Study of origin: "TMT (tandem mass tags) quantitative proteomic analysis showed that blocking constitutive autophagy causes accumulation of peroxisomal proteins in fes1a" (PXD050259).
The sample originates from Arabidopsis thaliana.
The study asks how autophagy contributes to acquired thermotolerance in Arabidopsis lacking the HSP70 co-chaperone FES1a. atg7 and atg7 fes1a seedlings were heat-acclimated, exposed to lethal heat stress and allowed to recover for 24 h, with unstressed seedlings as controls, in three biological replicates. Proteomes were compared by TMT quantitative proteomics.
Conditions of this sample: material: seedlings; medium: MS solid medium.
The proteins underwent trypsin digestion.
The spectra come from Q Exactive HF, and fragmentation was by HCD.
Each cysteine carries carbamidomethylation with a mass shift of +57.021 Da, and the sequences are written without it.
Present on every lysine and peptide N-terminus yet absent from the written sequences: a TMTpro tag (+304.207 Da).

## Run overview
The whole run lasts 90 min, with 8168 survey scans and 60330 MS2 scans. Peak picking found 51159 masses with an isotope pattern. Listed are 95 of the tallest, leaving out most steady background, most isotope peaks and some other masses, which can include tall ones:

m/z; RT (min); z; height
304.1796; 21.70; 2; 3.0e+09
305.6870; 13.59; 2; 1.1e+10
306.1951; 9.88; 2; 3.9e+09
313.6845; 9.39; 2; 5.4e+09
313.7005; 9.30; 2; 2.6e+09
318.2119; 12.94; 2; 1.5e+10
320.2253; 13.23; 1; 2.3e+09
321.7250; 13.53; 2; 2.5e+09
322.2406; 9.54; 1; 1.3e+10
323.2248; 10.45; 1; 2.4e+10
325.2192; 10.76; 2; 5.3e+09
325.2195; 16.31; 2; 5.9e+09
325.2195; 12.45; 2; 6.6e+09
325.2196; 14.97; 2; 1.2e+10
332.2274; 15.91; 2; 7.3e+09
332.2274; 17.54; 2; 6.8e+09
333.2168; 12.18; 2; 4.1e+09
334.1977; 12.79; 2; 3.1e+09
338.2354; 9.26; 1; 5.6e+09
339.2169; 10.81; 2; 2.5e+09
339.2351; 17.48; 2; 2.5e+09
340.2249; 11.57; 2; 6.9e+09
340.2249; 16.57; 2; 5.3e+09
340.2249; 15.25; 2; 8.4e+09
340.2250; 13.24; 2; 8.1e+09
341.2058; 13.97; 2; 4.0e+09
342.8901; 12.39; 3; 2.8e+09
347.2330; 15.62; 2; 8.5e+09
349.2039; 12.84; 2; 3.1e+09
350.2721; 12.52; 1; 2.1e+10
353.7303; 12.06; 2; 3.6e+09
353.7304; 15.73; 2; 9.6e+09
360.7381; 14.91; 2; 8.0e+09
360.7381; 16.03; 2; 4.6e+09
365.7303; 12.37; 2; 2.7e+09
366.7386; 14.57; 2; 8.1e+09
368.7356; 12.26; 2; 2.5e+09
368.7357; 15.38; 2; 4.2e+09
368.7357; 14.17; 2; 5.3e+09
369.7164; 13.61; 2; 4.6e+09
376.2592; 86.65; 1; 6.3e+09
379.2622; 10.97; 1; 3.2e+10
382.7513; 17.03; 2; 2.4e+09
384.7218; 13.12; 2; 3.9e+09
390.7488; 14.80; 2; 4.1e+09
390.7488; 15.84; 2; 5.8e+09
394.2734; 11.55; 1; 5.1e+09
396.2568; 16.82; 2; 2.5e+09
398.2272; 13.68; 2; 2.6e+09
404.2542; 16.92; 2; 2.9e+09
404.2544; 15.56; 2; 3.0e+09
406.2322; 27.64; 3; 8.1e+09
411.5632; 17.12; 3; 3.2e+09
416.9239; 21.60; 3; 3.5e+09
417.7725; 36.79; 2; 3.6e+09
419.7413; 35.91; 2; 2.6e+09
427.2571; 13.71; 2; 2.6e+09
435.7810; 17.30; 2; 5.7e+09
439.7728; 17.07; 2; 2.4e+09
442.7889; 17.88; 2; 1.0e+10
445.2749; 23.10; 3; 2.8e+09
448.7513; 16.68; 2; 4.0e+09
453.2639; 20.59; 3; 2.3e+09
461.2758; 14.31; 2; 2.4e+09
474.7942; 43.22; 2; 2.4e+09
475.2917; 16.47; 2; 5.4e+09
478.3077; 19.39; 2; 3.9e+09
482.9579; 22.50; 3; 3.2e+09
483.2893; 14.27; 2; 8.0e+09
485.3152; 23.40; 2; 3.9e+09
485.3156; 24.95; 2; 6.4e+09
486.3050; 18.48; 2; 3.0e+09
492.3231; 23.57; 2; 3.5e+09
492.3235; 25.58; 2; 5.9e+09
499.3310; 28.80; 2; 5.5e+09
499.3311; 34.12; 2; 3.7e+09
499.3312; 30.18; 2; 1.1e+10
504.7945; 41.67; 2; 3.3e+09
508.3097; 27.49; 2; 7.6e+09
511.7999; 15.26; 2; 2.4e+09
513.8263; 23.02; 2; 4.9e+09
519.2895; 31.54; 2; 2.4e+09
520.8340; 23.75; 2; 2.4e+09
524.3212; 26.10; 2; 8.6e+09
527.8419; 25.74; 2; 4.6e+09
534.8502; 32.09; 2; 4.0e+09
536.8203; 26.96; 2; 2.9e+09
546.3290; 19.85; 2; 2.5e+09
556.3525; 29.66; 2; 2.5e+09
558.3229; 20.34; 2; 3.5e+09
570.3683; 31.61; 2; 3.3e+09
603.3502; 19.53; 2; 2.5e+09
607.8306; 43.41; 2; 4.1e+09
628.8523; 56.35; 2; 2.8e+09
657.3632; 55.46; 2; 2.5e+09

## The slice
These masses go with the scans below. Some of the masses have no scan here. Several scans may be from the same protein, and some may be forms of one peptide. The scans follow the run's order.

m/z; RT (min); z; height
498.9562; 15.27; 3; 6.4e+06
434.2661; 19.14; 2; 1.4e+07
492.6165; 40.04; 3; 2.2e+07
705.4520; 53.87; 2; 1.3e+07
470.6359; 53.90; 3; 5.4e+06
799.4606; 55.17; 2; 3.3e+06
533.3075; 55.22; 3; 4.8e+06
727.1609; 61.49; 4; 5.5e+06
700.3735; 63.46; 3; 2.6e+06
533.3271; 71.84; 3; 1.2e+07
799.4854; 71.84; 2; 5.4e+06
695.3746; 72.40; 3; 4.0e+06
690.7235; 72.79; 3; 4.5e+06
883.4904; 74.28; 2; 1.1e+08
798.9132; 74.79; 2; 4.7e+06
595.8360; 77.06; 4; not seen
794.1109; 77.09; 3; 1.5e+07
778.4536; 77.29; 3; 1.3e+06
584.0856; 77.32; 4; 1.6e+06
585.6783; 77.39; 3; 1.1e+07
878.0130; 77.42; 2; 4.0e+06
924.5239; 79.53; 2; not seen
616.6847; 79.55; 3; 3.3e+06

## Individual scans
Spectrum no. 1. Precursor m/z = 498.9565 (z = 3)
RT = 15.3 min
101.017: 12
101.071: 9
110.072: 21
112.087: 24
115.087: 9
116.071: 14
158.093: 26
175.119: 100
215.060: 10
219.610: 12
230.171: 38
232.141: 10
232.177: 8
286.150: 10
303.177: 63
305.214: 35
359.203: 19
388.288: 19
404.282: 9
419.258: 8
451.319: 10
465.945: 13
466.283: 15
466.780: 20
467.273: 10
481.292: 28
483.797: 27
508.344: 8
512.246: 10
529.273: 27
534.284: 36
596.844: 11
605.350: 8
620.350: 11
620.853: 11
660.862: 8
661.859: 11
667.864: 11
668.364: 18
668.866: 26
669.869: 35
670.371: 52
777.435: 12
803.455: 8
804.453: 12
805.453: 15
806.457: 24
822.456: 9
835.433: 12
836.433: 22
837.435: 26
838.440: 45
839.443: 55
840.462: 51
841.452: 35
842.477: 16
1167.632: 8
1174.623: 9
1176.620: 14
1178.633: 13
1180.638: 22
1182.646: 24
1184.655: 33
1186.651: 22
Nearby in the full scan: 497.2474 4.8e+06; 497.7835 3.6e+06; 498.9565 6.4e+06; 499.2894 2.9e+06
Rank 1: NDKPEQR, 80% / something unlisted, 20%
Protein: Protein PLASTID MOVEMENT IMPAIRED 1 (PMI1, Q9C8E6), if the peptide is right
Fragment matches: 101.071 -> Imm-Q | 112.087 -> Imm-R-NH3 | 158.093 -> y1-NH3 | 175.119 -> y1 | 286.150 -> y2-NH3 | 303.177 -> y2 | 305.214 -> intact tag | 419.258 -> b1 | 481.292 -> y5^2+ | 483.797 -> b3^2+ | 512.246 -> y4-NH3 | 529.273 -> y4 | 534.284 -> b2 | 596.844 -> b5^2+

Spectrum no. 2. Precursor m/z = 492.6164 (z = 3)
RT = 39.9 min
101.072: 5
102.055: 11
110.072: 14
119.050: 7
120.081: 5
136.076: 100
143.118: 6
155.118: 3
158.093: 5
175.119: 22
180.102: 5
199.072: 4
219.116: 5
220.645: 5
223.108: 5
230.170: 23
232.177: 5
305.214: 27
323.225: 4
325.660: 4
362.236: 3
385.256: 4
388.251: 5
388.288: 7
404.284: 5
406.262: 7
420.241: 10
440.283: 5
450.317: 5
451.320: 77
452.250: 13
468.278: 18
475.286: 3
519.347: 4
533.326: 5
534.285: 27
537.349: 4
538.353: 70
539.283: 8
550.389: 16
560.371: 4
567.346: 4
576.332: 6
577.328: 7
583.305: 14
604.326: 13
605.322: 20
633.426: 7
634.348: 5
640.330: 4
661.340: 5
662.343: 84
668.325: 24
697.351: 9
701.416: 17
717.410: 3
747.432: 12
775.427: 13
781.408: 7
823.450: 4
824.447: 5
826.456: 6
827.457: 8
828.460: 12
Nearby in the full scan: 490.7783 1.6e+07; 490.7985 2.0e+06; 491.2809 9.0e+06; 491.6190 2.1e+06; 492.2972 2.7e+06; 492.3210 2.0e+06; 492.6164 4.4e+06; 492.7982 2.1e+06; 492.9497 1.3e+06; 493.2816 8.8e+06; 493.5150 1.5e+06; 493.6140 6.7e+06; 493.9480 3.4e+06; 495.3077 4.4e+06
Rank 1: DGGAGIYSK, 98%
Protein: Protein PLASTID MOVEMENT IMPAIRED 1 (PMI1, Q9C8E6)
Fragment matches: 136.076 -> Imm-Y | 305.214 -> intact tag | 420.241 -> b1 | 451.320 -> y1 | 534.285 -> b3 | 538.353 -> y2 | 577.328 -> a4 | 605.322 -> b4 | 634.348 -> a5 | 662.343 -> b5 | 701.416 -> y3 | 747.432 -> a6 | 775.427 -> b6

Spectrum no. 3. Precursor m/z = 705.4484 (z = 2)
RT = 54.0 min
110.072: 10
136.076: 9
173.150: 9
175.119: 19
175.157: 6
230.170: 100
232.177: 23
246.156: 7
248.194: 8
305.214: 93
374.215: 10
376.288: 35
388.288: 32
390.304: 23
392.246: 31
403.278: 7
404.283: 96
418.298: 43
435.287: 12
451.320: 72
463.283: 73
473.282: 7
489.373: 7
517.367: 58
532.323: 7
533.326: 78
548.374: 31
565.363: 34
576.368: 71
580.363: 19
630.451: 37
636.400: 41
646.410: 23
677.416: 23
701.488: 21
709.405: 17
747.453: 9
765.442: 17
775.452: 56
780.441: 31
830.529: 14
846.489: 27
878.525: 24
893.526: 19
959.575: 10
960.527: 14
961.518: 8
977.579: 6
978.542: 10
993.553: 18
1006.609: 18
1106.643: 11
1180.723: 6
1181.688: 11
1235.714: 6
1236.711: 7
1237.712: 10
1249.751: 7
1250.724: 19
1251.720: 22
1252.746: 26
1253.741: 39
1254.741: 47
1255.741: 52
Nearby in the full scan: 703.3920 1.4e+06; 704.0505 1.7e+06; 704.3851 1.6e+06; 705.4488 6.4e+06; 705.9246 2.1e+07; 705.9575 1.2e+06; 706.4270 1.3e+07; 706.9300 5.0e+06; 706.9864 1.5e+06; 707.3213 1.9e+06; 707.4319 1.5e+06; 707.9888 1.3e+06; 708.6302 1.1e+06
Rank 1: VIIAEEK, 99%
Protein: Protein disulfide isomerase pTAC5, chloroplastic (PTAC5, A1A6M1)
Fragment matches: 305.214 -> intact tag | 376.288 -> a1 | 404.283 -> b1 | 451.320 -> y1 | 489.373 -> a2 | 517.367 -> b2 | 580.363 -> y2 | 630.451 -> b3 | 701.488 -> b4 | 709.405 -> y3 | 780.441 -> y4 | 830.529 -> b5 | 893.526 -> y5 | 959.575 -> b6 | 1006.609 -> y6
Probable second peptide in the scan: LDLEANK (2+), giving 533.326 -> b2 | 565.363 -> y2 | 636.400 -> y3 | 646.410 -> b3 | 765.442 -> y4 | 775.452 -> b4 | 846.489 -> b5 | 878.525 -> y5 | 960.527 -> b6 | 993.553 -> y6

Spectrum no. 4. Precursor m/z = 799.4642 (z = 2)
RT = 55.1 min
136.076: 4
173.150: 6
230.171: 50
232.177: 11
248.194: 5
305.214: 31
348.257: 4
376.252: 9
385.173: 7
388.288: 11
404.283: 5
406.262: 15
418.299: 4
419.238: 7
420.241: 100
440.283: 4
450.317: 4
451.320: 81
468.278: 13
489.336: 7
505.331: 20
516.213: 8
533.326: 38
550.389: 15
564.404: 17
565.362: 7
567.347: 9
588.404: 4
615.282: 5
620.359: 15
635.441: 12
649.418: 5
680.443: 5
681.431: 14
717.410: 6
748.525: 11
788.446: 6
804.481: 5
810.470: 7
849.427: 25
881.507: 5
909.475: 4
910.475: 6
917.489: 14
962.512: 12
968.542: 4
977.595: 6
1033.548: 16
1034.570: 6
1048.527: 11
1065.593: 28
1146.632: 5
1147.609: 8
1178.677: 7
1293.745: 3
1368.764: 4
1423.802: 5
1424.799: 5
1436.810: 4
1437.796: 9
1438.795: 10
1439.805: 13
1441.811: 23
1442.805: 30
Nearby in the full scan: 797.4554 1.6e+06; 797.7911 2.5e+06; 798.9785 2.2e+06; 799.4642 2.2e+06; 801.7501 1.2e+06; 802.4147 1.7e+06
Rank 1: DIPSAEMVK, 99%
Protein: Monodehydroascorbate reductase 4, peroxisomal (MDAR4, Q9LK94)
Fragment matches: 305.214 -> intact tag | 385.173 -> int PSAE | 420.241 -> b1 | 451.320 -> y1 | 505.331 -> a2 | 516.213 -> int PSAEM | 533.326 -> b2 | 550.389 -> y2 | 615.282 -> int PSAEMV | 681.431 -> y3 | 717.410 -> b4 | 788.446 -> b5 | 810.470 -> y4 | 881.507 -> y5 | 917.489 -> b6 | 968.542 -> y6 | 1048.527 -> b7 | 1065.593 -> y7 | 1147.609 -> b8 | 1178.677 -> y8
Probable second peptide in the scan: TVDNDLALK (2+), giving 564.404 -> y2 | 620.359 -> b3 | 635.441 -> y3 | 748.525 -> y4 | 849.427 -> b5 | 962.512 -> b6 | 977.595 -> y6 | 1033.548 -> b7 | 1146.632 -> b8

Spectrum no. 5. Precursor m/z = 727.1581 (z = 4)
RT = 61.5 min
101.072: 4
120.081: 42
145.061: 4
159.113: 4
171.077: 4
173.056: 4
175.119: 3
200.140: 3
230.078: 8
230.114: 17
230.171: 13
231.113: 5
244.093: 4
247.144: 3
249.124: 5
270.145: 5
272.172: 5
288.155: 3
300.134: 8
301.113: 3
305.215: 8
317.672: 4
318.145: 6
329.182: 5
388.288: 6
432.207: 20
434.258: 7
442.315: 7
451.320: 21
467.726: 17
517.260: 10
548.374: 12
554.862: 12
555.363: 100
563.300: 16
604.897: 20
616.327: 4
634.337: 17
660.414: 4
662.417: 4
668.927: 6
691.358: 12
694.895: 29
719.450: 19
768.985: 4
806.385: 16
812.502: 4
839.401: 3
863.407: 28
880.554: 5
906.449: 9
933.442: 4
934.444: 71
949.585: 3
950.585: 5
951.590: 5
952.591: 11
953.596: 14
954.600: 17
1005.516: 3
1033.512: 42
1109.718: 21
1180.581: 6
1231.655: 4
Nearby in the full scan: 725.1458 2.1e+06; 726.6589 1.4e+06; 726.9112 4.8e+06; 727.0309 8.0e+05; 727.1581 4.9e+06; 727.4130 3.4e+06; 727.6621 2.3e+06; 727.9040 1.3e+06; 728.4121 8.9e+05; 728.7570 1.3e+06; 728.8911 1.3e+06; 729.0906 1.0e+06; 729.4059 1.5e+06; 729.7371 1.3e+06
Rank 1: EEAGN[+0.9840]GAVFTSVTQVPEKK as its M+1 isotope, 90%
Protein: Protein disulfide isomerase pTAC5, chloroplastic (PTAC5, A1A6M1)
Fragment matches: 101.072 -> Imm-Q | 120.081 -> Imm-F | 145.061 -> int GN[+0.9840]-CO | 173.056 -> int GN[+0.9840] | 230.078 -> int GN[+0.9840]G | 230.114 -> int TQ | 231.113 -> int FT-H2O | 244.093 -> int AGN[+0.9840] | 247.144 -> int VF | 249.124 -> int FT | 270.145 -> int TSV-H2O | 288.155 -> int TSV | 301.113 -> int AGN[+0.9840]G | 305.215 -> intact tag | 329.182 -> int VTQ | 434.258 -> b1 | 442.315 -> y2^2+ | 451.320 -> y1 | 555.363 -> y4^2+ | 563.300 -> b2 | 604.897 -> y5^2+ | 616.327 -> b3-H2O | 634.337 -> b3 | 660.414 -> y6-NH3^2+ | 668.927 -> y6^2+ | 691.358 -> b4 | 719.450 -> y7^2+ | 768.985 -> y8^2+ | 806.385 -> b5 | 812.502 -> y9^2+ | 863.407 -> b6 | 906.449 -> a7 | 934.444 -> b7 | 1005.516 -> a8 | 1033.512 -> b8 | 1109.718 -> y4 | 1180.581 -> b9

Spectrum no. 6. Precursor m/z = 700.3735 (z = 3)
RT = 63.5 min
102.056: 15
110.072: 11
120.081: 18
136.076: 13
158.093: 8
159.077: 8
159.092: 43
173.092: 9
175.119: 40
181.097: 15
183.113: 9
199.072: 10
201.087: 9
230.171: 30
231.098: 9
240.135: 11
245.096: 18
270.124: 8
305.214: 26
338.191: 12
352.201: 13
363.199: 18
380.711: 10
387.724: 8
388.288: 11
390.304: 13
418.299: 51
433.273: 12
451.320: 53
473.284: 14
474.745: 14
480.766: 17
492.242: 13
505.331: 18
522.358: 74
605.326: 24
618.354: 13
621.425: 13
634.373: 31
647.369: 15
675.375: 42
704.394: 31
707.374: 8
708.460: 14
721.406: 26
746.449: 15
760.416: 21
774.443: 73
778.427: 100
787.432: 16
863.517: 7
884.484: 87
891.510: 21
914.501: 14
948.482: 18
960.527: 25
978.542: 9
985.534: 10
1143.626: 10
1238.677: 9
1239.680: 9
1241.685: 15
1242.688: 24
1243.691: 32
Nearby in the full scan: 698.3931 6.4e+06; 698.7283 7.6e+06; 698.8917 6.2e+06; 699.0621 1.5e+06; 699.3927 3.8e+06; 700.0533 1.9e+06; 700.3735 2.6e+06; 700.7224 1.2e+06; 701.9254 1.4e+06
Rank 1: ISESGLSATPM[+15.9949]VLESTR as its M+1 isotope, 99%
Protein: Protein disulfide isomerase pTAC5, chloroplastic (PTAC5, A1A6M1)
Fragment matches: 102.056 -> Imm-E | 158.093 -> y1-NH3 | 175.119 -> y1 | 305.214 -> intact tag | 363.199 -> y3 | 390.304 -> a1 | 418.299 -> b1 | 474.745 -> y8^2+ | 492.242 -> y4 | 505.331 -> b2 | 605.326 -> y5 | 634.373 -> b3 | 704.394 -> y6 | 721.406 -> b4 | 760.416 -> b5-H2O | 778.427 -> b5 | 787.432 -> y7-CH4SO | 863.517 -> a6 | 884.484 -> y8-CH4SO | 891.510 -> b6 | 948.482 -> y8 | 960.527 -> b7-H2O | 978.542 -> b7 | 985.534 -> y9-CH4SO

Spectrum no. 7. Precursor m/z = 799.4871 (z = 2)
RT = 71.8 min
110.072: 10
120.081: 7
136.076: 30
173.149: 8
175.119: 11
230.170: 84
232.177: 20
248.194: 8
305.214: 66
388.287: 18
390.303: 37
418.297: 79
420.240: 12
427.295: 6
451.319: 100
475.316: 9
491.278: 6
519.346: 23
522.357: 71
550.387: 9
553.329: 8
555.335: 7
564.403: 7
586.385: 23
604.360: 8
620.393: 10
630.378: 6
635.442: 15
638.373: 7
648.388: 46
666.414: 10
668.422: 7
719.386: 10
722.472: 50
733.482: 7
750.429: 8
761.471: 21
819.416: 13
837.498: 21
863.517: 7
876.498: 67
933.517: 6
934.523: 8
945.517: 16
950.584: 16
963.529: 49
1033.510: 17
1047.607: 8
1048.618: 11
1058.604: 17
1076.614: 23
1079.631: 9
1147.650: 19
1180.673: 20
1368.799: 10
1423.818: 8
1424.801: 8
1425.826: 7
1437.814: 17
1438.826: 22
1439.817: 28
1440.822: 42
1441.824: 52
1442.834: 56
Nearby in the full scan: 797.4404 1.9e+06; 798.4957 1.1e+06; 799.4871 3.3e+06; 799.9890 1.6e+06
Rank 1: LTELDSIAK, 99%
Protein: Protein PLASTID MOVEMENT IMPAIRED 1 (PMI1, Q9C8E6)
Fragment matches: 305.214 -> intact tag | 390.303 -> a1 | 418.297 -> b1 | 451.319 -> y1 | 519.346 -> b2 | 522.357 -> y2 | 620.393 -> a3 | 630.378 -> b3-H2O | 635.442 -> y3 | 648.388 -> b3 | 722.472 -> y4 | 761.471 -> b4 | 837.498 -> y5 | 876.498 -> b5 | 945.517 -> b6-H2O | 950.584 -> y6 | 963.529 -> b6 | 1048.618 -> a7 | 1058.604 -> b7-H2O | 1076.614 -> b7 | 1079.631 -> y7 | 1147.650 -> b8 | 1180.673 -> y8

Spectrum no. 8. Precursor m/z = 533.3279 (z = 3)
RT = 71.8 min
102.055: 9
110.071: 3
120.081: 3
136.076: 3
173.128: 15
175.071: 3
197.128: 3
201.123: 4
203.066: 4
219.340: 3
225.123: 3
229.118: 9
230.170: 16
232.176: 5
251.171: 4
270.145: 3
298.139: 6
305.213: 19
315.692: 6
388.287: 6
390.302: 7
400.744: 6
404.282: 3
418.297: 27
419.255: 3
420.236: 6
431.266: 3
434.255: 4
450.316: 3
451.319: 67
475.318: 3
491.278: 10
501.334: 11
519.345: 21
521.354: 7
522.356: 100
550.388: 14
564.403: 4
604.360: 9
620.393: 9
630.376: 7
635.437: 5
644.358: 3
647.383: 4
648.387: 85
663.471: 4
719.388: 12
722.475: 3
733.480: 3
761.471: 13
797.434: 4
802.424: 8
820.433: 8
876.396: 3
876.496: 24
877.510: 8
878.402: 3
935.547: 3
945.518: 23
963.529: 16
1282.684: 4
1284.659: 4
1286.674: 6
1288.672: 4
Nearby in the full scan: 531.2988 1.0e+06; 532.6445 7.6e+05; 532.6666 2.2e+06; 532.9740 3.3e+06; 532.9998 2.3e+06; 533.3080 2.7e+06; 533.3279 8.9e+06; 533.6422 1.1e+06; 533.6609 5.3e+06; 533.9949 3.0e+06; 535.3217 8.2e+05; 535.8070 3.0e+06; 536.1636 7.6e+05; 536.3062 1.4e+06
The same neutral mass as scan 7, in a different charge state and at about the same time. Recurring here: that scan's b3, b4, b5, b6, y1, y2, y3 and y4.
Rank 1: LTELDSIAK, 99%
Protein: Protein PLASTID MOVEMENT IMPAIRED 1 (PMI1, Q9C8E6)
Fragment matches: 102.055 -> Imm-E | 173.128 -> int SI-CO | 175.071 -> int DS-CO | 201.123 -> int SI | 203.066 -> int DS | 229.118 -> int LD | 305.213 -> intact tag | 390.302 -> a1 | 418.297 -> b1 | 419.255 -> y5^2+ | 451.319 -> y1 | 501.334 -> b2-H2O | 519.345 -> b2 | 522.356 -> y2 | 620.393 -> a3 | 630.376 -> b3-H2O | 635.437 -> y3 | 648.387 -> b3 | 722.475 -> y4 | 733.480 -> a4 | 761.471 -> b4 | 876.496 -> b5 | 945.518 -> b6-H2O | 963.529 -> b6

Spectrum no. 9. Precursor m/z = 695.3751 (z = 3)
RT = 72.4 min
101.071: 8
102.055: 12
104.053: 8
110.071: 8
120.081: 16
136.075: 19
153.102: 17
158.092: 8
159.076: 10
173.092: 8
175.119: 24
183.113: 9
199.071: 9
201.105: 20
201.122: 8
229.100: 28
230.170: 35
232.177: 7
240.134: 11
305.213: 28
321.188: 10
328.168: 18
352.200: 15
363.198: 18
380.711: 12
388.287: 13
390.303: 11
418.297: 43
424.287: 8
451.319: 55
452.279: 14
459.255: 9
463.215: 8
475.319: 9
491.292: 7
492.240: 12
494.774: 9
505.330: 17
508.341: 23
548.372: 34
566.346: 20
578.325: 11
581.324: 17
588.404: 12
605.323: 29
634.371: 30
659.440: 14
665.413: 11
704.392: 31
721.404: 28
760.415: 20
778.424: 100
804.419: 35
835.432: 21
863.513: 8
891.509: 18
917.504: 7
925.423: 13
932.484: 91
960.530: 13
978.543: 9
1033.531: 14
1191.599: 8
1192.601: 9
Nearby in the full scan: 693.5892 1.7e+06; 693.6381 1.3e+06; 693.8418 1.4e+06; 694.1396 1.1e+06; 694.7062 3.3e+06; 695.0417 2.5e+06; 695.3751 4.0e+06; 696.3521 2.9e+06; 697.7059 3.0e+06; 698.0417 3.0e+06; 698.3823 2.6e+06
Rank 1: ISESGLSATPMVLESTR as its M+2 isotope, 99%
Protein: Protein disulfide isomerase pTAC5, chloroplastic (PTAC5, A1A6M1)
Fragment matches: 102.055 -> Imm-E | 104.053 -> Imm-M | 158.092 -> y1-NH3 | 159.076 -> int SA | 173.092 -> int AT | 175.119 -> y1 | 183.113 -> int LS-H2O | 201.105 -> int PM-CO | 201.122 -> int LS | 229.100 -> int PM | 305.213 -> intact tag | 328.168 -> int PMV | 363.198 -> y3 | 390.303 -> a1 | 418.297 -> b1 | 492.240 -> y4 | 505.330 -> b2 | 605.323 -> y5 | 634.371 -> b3 | 704.392 -> y6 | 721.404 -> b4 | 760.415 -> b5-H2O | 778.424 -> b5 | 835.432 -> y7 | 863.513 -> a6 | 891.509 -> b6 | 932.484 -> y8 | 960.530 -> b7-H2O | 978.543 -> b7 | 1033.531 -> y9 | 1191.599 -> y11 | 1192.601 -> y11 iso1

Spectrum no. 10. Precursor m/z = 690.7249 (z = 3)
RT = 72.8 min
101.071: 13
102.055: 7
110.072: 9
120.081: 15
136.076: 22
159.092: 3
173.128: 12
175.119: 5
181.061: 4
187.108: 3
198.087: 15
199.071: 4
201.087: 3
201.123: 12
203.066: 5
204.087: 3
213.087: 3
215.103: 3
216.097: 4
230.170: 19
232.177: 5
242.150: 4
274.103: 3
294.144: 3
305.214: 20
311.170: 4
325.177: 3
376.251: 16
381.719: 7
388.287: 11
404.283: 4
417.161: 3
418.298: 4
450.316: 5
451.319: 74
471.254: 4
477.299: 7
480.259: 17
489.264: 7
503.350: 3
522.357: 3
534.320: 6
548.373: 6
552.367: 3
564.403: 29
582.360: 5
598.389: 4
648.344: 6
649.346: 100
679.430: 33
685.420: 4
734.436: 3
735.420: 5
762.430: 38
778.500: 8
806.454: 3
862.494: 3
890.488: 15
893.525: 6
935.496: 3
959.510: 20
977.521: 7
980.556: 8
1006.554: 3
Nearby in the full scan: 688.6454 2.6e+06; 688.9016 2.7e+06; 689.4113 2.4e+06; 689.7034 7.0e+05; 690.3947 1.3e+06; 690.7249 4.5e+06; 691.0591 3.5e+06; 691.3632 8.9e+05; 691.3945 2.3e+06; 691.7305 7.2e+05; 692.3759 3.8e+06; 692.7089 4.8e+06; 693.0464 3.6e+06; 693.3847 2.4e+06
Rank 1: ATGDLQSLSDVDLK, 99%
Protein: RNA-binding NOB1-like protein (NOB1, Q9FLL1)
Fragment matches: 101.071 -> Imm-Q | 173.128 -> int SL-CO | 187.108 -> int DV-CO | 198.087 -> int QS-H2O | 201.123 -> int SL | 203.066 -> int SD | 215.103 -> int DV | 216.097 -> int QS | 242.150 -> int LQ | 274.103 -> int TGD | 305.214 -> intact tag | 376.251 -> b1 | 417.161 -> int SDVD | 451.319 -> y1 | 477.299 -> b2 | 534.320 -> b3 | 564.403 -> y2 | 649.346 -> b4 | 679.430 -> y3 | 734.436 -> a5 | 762.430 -> b5 | 778.500 -> y4 | 862.494 -> a6 | 890.488 -> b6 | 893.525 -> y5 | 959.510 -> b7-H2O | 977.521 -> b7 | 980.556 -> y6

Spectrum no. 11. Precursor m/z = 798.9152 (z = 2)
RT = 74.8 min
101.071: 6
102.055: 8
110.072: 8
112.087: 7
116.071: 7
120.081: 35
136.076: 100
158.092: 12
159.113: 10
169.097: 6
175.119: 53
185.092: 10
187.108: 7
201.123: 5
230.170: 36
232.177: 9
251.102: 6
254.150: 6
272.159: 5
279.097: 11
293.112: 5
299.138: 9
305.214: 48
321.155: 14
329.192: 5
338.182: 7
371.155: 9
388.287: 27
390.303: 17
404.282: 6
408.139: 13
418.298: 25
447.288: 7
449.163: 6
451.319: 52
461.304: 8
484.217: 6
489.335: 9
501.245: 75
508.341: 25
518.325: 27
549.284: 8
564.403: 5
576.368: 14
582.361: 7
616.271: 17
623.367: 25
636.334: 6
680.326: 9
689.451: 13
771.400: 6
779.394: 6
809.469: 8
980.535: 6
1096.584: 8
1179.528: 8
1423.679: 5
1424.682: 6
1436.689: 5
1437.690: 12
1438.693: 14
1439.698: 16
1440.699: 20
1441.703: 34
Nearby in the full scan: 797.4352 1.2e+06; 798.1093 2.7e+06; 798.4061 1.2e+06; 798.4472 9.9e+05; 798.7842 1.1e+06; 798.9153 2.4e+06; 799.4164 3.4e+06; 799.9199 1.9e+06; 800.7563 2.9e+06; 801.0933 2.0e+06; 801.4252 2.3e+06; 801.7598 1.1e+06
Rank 1: IASLYEDYYR, 99%
Protein: Monodehydroascorbate reductase 4, peroxisomal (MDAR4, Q9LK94)
Fragment matches: 102.055 -> Imm-E | 112.087 -> Imm-R-NH3 | 136.076 -> Imm-Y | 158.092 -> y1-NH3 | 175.119 -> y1 | 254.150 -> int ASL-H2O | 272.159 -> int ASL | 305.214 -> intact tag | 321.155 -> y2-NH3 | 338.182 -> y2 | 390.303 -> a1 | 408.139 -> int YED | 418.298 -> b1 | 484.217 -> y3-NH3 | 489.335 -> b2 | 501.245 -> y3 | 576.368 -> b3 | 616.271 -> y4 | 689.451 -> b4 | 1096.584 -> b7 | 1179.528 -> y9

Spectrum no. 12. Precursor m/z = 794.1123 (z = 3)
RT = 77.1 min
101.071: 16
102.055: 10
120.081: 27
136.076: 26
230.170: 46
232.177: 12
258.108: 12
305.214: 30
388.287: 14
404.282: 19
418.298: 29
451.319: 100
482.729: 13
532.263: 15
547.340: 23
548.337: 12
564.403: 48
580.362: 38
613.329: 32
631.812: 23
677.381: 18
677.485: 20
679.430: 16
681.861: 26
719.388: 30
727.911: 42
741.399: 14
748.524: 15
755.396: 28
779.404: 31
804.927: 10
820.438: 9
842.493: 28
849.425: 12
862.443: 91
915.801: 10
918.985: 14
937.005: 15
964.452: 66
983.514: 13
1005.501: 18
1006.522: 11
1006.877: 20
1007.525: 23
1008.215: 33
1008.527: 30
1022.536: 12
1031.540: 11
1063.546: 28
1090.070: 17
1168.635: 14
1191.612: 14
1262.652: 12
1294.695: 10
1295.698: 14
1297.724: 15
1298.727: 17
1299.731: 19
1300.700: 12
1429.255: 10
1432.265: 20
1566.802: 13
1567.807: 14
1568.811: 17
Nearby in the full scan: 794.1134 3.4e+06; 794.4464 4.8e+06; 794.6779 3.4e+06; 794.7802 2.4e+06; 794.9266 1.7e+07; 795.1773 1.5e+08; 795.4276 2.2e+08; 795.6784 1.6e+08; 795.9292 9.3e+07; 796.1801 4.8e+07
Rank 1: VGSEGDDVQALQEALLK, 99%
Protein: Protein disulfide isomerase pTAC5, chloroplastic (PTAC5, A1A6M1)
Fragment matches: 101.071 -> Imm-Q | 102.055 -> Imm-E | 305.214 -> intact tag | 404.282 -> b1 | 451.319 -> y1 | 548.337 -> b3 | 564.403 -> y2 | 677.381 -> b4 | 677.485 -> y3 | 748.524 -> y4 | 849.425 -> b6 | 964.452 -> b7

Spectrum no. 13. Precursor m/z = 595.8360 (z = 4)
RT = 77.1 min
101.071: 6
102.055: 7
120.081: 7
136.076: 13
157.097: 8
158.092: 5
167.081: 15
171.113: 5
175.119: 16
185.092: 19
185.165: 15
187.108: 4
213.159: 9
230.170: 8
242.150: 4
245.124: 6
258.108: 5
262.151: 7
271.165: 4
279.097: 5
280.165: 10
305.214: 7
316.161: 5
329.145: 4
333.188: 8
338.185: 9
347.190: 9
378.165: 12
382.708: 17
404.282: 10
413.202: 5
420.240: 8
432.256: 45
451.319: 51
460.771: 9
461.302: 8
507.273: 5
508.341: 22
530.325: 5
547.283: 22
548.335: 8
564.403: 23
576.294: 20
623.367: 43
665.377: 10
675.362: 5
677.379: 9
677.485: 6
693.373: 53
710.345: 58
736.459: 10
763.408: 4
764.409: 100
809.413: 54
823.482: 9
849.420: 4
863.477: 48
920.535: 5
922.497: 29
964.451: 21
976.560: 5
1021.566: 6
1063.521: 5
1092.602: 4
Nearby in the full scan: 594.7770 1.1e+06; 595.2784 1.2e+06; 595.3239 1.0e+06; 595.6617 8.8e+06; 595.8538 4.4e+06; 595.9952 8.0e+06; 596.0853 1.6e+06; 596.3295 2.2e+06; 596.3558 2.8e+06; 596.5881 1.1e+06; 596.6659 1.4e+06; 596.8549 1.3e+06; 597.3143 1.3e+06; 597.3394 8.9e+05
Same neutral mass as scan 12, at another charge and at about the same time. Shared peaks include scan 12's b1, b3, b4, b6, b7, y1, y2 and y3.
Rank 1: VGSEGDDVQALQEALLK, 99%
Protein: Protein disulfide isomerase pTAC5, chloroplastic (PTAC5, A1A6M1)
Fragment matches: 101.071 -> Imm-Q | 102.055 -> Imm-E | 305.214 -> intact tag | 404.282 -> b1 | 451.319 -> y1 | 461.302 -> b2 | 530.325 -> b3-H2O | 548.335 -> b3 | 564.403 -> y2 | 677.379 -> b4 | 677.485 -> y3 | 849.420 -> b6 | 964.451 -> b7 | 1063.521 -> b8

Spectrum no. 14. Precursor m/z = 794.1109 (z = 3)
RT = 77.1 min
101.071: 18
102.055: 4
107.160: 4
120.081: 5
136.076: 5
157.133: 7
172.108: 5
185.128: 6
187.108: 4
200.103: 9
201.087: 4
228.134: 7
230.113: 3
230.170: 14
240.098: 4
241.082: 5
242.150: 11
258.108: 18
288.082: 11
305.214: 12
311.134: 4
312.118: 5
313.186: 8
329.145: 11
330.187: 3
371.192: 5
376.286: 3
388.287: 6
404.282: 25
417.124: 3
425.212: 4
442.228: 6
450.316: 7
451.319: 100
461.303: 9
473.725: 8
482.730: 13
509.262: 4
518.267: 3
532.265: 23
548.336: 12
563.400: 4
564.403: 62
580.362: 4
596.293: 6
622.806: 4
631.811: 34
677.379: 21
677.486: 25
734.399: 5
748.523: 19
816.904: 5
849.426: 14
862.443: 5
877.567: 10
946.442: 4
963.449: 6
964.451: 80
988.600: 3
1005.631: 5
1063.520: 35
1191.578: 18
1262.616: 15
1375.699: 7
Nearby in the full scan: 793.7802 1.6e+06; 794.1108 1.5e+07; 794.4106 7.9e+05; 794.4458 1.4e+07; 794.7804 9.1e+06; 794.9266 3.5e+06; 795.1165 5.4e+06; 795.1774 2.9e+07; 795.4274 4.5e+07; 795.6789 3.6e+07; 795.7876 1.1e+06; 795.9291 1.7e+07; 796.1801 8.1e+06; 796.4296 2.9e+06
The same neutral mass as scan 13, in a different charge state and at about the same time. The peaks in common include that scan's b3, b4, b6, b7, b8, y1, y2 and y3.
Rank 1: VGSEGDDVQALQEALLK, 99%
Protein: Protein disulfide isomerase pTAC5, chloroplastic (PTAC5, A1A6M1)
Fragment matches: 101.071 -> Imm-Q | 102.055 -> Imm-E | 157.133 -> int AL-CO | 172.108 -> int QA-CO | 185.128 -> int AL | 200.103 -> int QA | 201.087 -> int EA | 228.134 -> int VQ | 230.113 -> int QE-CO | 240.098 -> int QE-H2O | 242.150 -> int LQ | 258.108 -> int QE | 288.082 -> int GDD | 305.214 -> intact tag | 311.134 -> int QEA-H2O | 313.186 -> int QAL | 329.145 -> int QEA | 371.192 -> int LQE | 376.286 -> a1 | 404.282 -> b1 | 417.124 -> int EGDD | 442.228 -> int ALQE | 451.319 -> y1 | 461.303 -> b2 | 548.336 -> b3 | 564.403 -> y2 | 677.379 -> b4 | 677.486 -> y3 | 734.399 -> b5 | 748.523 -> y4 | 849.426 -> b6 | 877.567 -> y5 | 946.442 -> b7-H2O | 964.451 -> b7 | 988.600 -> y6-NH3 | 1005.631 -> y6 | 1063.520 -> b8 | 1191.578 -> b9 | 1262.616 -> b10 | 1375.699 -> b11

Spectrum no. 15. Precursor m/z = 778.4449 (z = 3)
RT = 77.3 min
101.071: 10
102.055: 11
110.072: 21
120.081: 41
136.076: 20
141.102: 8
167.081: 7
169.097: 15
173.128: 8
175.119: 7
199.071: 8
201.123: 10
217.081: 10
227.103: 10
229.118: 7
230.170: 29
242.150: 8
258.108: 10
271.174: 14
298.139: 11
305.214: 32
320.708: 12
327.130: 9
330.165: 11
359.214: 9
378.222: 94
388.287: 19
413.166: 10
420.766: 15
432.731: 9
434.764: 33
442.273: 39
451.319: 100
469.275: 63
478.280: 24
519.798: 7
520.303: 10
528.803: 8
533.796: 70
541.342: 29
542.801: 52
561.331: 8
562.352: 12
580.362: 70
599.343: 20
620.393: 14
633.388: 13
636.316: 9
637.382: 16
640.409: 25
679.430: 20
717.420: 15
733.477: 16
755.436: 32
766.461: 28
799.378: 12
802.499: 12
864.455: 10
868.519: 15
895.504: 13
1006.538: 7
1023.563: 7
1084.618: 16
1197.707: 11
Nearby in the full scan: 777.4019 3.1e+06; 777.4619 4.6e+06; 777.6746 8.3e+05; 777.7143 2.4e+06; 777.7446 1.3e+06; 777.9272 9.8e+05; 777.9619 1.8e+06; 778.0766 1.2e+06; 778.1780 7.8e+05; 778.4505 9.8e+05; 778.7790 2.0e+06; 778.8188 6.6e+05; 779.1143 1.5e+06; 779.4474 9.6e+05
Rank 1: HVVDLSELIQESVEK, 99%
Protein: Protein PLASTID MOVEMENT IMPAIRED 1 (PMI1, Q9C8E6)
Fragment matches: 101.071 -> Imm-Q | 102.055 -> Imm-E | 110.072 -> Imm-H | 173.128 -> int LS-CO | 199.071 -> int SE-H2O | 201.123 -> int LS | 217.081 -> int SE | 229.118 -> int DL | 242.150 -> int IQ | 258.108 -> int QE | 271.174 -> b2^2+ | 305.214 -> intact tag | 320.708 -> b3^2+ | 330.165 -> int LSE | 378.222 -> b4^2+ | 434.764 -> b5^2+ | 442.273 -> b1 | 451.319 -> y1 | 469.275 -> b6-H2O^2+ | 478.280 -> b6^2+ | 533.796 -> b7-H2O^2+ | 541.342 -> b2 | 542.801 -> b7^2+ | 562.352 -> y2-H2O | 580.362 -> y2 | 599.343 -> b8^2+ | 640.409 -> b3 | 679.430 -> y3 | 755.436 -> b4 | 766.461 -> y4 | 868.519 -> b5 | 895.504 -> y5 | 1006.538 -> y6-NH3 | 1023.563 -> y6

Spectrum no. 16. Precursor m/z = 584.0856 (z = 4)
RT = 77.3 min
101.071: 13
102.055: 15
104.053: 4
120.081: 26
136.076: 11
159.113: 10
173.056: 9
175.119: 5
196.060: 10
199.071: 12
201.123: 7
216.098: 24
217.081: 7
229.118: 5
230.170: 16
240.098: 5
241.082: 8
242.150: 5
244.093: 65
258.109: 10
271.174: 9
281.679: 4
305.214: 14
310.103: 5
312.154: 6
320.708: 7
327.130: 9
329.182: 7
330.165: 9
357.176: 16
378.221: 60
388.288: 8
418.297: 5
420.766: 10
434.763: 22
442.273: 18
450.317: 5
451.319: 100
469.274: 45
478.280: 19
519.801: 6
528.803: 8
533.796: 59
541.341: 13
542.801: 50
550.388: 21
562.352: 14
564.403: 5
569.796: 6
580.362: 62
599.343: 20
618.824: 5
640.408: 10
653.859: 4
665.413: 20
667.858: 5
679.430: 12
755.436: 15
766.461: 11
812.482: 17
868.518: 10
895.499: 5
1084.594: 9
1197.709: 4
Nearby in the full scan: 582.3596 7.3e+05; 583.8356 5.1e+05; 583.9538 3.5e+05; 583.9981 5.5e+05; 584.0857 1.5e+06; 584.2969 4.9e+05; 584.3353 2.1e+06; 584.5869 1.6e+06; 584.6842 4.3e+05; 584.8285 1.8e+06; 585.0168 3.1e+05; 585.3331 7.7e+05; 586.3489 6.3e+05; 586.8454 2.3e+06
The same neutral mass as scan 15, at another charge and at about the same time. Shared peaks include that scan's b6^2+, b7^2+, b8^2+, y1, y2, y3, y4 and y5.
Rank 1: HVVDLSELIQESVEK, 99%
Protein: Protein PLASTID MOVEMENT IMPAIRED 1 (PMI1, Q9C8E6)
Fragment matches: 101.071 -> Imm-Q | 102.055 -> Imm-E | 199.071 -> int SE-H2O | 201.123 -> int LS | 217.081 -> int SE | 229.118 -> int DL | 240.098 -> int QE-H2O | 242.150 -> int IQ | 258.109 -> int QE | 271.174 -> b2^2+ | 281.679 -> y2-H2O^2+ | 305.214 -> intact tag | 312.154 -> int LSE-H2O | 320.708 -> b3^2+ | 330.165 -> int LSE | 378.221 -> b4^2+ | 434.763 -> b5^2+ | 442.273 -> b1 | 451.319 -> y1 | 469.274 -> b6-H2O^2+ | 478.280 -> b6^2+ | 533.796 -> b7-H2O^2+ | 541.341 -> b2 | 542.801 -> b7^2+ | 562.352 -> y2-H2O | 580.362 -> y2 | 599.343 -> b8^2+ | 640.408 -> b3 | 679.430 -> y3 | 755.436 -> b4 | 766.461 -> y4 | 868.518 -> b5 | 895.499 -> y5 | 1084.594 -> b7

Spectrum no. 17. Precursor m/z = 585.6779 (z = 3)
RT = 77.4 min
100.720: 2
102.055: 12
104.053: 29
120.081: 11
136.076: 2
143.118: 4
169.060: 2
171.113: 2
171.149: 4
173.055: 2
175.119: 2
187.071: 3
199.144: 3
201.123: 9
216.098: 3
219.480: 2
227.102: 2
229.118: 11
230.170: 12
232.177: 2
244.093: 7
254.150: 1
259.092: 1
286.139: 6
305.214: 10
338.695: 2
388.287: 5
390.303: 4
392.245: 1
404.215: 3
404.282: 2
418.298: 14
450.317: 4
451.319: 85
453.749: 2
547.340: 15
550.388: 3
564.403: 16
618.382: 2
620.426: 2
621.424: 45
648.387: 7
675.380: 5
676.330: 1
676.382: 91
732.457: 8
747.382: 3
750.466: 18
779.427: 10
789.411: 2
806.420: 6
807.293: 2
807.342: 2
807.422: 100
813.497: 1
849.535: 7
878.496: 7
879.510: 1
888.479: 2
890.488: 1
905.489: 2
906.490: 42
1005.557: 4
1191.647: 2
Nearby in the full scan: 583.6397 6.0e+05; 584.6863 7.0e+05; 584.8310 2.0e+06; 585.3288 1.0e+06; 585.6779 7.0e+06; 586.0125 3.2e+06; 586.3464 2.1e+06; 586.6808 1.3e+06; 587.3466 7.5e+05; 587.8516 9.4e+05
Rank 1: LEEMVVEGLK, 99%
Protein: Protein PLASTID MOVEMENT IMPAIRED 1 (PMI1, Q9C8E6)
Fragment matches: 102.055 -> Imm-E | 104.053 -> Imm-M | 143.118 -> int GL-CO | 169.060 -> int EG-H2O | 171.113 -> int GL | 171.149 -> int VV-CO | 187.071 -> int EG | 199.144 -> int VV | 201.123 -> int VE-CO | 229.118 -> int VE | 259.092 -> int EE | 286.139 -> int VEG | 305.214 -> intact tag | 390.303 -> a1 | 418.298 -> b1 | 451.319 -> y1 | 547.340 -> b2 | 564.403 -> y2 | 621.424 -> y3 | 648.387 -> a3 | 676.382 -> b3 | 732.457 -> y4-H2O | 750.466 -> y4 | 779.427 -> a4 | 789.411 -> b4-H2O | 807.422 -> b4 | 849.535 -> y5 | 878.496 -> a5 | 888.479 -> b5-H2O | 906.490 -> b5 | 1005.557 -> b6

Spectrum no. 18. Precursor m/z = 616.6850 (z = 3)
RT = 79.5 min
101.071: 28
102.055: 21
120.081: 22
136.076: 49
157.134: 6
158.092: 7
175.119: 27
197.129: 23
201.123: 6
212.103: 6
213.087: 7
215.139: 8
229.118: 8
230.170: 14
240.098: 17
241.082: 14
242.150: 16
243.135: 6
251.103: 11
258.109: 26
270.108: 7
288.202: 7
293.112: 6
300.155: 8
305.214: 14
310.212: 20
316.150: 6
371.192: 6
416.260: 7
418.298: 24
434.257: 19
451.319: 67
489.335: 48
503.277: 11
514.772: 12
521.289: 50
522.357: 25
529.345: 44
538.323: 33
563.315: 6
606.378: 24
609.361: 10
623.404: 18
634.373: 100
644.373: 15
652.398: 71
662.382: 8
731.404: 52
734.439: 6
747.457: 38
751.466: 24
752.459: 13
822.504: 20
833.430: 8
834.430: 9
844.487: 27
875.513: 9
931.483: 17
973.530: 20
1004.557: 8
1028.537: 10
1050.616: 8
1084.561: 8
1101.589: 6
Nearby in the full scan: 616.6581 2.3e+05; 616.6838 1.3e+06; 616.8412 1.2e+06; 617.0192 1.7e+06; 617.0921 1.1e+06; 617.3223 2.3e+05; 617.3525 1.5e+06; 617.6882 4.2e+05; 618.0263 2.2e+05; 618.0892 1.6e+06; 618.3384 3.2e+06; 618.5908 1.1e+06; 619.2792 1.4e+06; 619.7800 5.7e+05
Rank 1: ESLLQEISDLQLR, 99%
Protein: Protein disulfide isomerase pTAC5, chloroplastic (PTAC5, A1A6M1)
Fragment matches: 101.071 -> Imm-Q | 102.055 -> Imm-E | 158.092 -> y1-NH3 | 175.119 -> y1 | 288.202 -> y2 | 305.214 -> intact tag | 316.150 -> int ISD | 371.192 -> int LQE | 416.260 -> y3 | 434.257 -> b1 | 503.277 -> b2-H2O | 521.289 -> b2 | 529.345 -> y4 | 606.378 -> a3 | 634.373 -> b3 | 644.373 -> y5 | 731.404 -> y6 | 747.457 -> b4 | 844.487 -> y7 | 875.513 -> b5 | 973.530 -> y8 | 1004.557 -> b6 | 1084.561 -> y9-NH3 | 1101.589 -> y9
Probable second peptide in the scan: LAYVALDYEQELETAK (4+), giving 451.319 -> y1 | 489.335 -> b2 | 522.357 -> y2 | 623.404 -> y3 | 652.398 -> b3 | 751.466 -> b4 | 822.504 -> b5 | 1050.616 -> b7

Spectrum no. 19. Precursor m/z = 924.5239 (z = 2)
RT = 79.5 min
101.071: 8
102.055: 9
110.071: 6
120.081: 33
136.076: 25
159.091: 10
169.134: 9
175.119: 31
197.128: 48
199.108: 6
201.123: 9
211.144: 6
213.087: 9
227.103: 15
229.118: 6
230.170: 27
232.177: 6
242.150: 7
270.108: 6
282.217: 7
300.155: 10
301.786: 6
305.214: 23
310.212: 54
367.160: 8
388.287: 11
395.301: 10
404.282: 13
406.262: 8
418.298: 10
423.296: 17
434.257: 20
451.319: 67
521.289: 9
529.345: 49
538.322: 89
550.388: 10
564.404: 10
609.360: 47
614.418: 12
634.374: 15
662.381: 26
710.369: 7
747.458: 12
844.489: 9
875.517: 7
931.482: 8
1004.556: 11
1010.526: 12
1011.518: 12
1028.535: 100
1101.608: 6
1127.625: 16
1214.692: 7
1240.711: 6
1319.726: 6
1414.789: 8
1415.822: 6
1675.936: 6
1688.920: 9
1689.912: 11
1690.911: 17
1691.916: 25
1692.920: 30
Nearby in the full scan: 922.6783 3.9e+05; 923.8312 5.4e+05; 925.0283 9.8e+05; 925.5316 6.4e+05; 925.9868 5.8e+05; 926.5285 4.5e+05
The same neutral mass as scan 18, at another charge and at about the same time. Recurring here: that scan's b2, b3, b4, b5, b6, y1, y4 and y7.
Rank 1: ESLLQEISDLQLR, 99%
Protein: Protein disulfide isomerase pTAC5, chloroplastic (PTAC5, A1A6M1)
Fragment matches: 101.071 -> Imm-Q | 102.055 -> Imm-E | 175.119 -> y1 | 305.214 -> intact tag | 406.262 -> a1 | 434.257 -> b1 | 521.289 -> b2 | 529.345 -> y4 | 634.374 -> b3 | 747.458 -> b4 | 844.489 -> y7 | 875.517 -> b5 | 1004.556 -> b6 | 1414.789 -> y12

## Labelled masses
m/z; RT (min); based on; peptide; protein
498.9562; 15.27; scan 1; NDKPEQR (uncertain); PMI1, if the peptide is right
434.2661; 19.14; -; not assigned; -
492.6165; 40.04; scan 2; DGGAGIYSK; PMI1
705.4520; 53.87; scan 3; VIIAEEK; PTAC5
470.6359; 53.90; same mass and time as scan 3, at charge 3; VIIAEEK; PTAC5
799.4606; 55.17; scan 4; DIPSAEMVK; MDAR4
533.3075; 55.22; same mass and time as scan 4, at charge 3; DIPSAEMVK; MDAR4
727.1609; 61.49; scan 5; EEAGN[+0.9840]GAVFTSVTQVPEKK as its M+1 isotope; PTAC5
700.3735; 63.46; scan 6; ISESGLSATPM[+15.9949]VLESTR as its M+1 isotope; PTAC5
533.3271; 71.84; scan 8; LTELDSIAK; PMI1
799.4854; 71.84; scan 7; LTELDSIAK; PMI1
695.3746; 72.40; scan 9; ISESGLSATPMVLESTR as its M+2 isotope; PTAC5
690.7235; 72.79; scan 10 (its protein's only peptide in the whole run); ATGDLQSLSDVDLK; NOB1 (rests on one peptide)
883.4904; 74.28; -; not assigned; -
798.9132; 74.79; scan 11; IASLYEDYYR; MDAR4
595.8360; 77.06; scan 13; VGSEGDDVQALQEALLK; PTAC5
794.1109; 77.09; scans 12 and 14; VGSEGDDVQALQEALLK; PTAC5
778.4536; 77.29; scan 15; HVVDLSELIQESVEK; PMI1
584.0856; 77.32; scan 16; HVVDLSELIQESVEK; PMI1
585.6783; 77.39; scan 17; LEEMVVEGLK; PMI1
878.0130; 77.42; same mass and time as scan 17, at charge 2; LEEMVVEGLK; PMI1
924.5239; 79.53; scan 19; ESLLQEISDLQLR; PTAC5
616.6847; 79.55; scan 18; ESLLQEISDLQLR; PTAC5

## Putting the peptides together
- Scans 2, 7, 8, 15, 16 and 17: 4 peptides of Protein PLASTID MOVEMENT IMPAIRED 1 (PMI1, Q9C8E6). These scans cover residues 236-250, 288-296, 434-442 and 677-686 of its 843 residues. Scan 1 may belong here too.
- Scans 3, 5, 6, 9, 12, 13, 14, 18 and 19: 5 peptides of Protein disulfide isomerase pTAC5, chloroplastic (PTAC5, A1A6M1). These scans cover residues 80-92, 127-143, 157-163, 180-196 and 261-279 of its 387 residues.
- Scans 4 and 11: 2 peptides of Monodehydroascorbate reductase 4, peroxisomal (MDAR4, Q9LK94). These scans cover residues 206-215 and 439-447 of its 488 residues.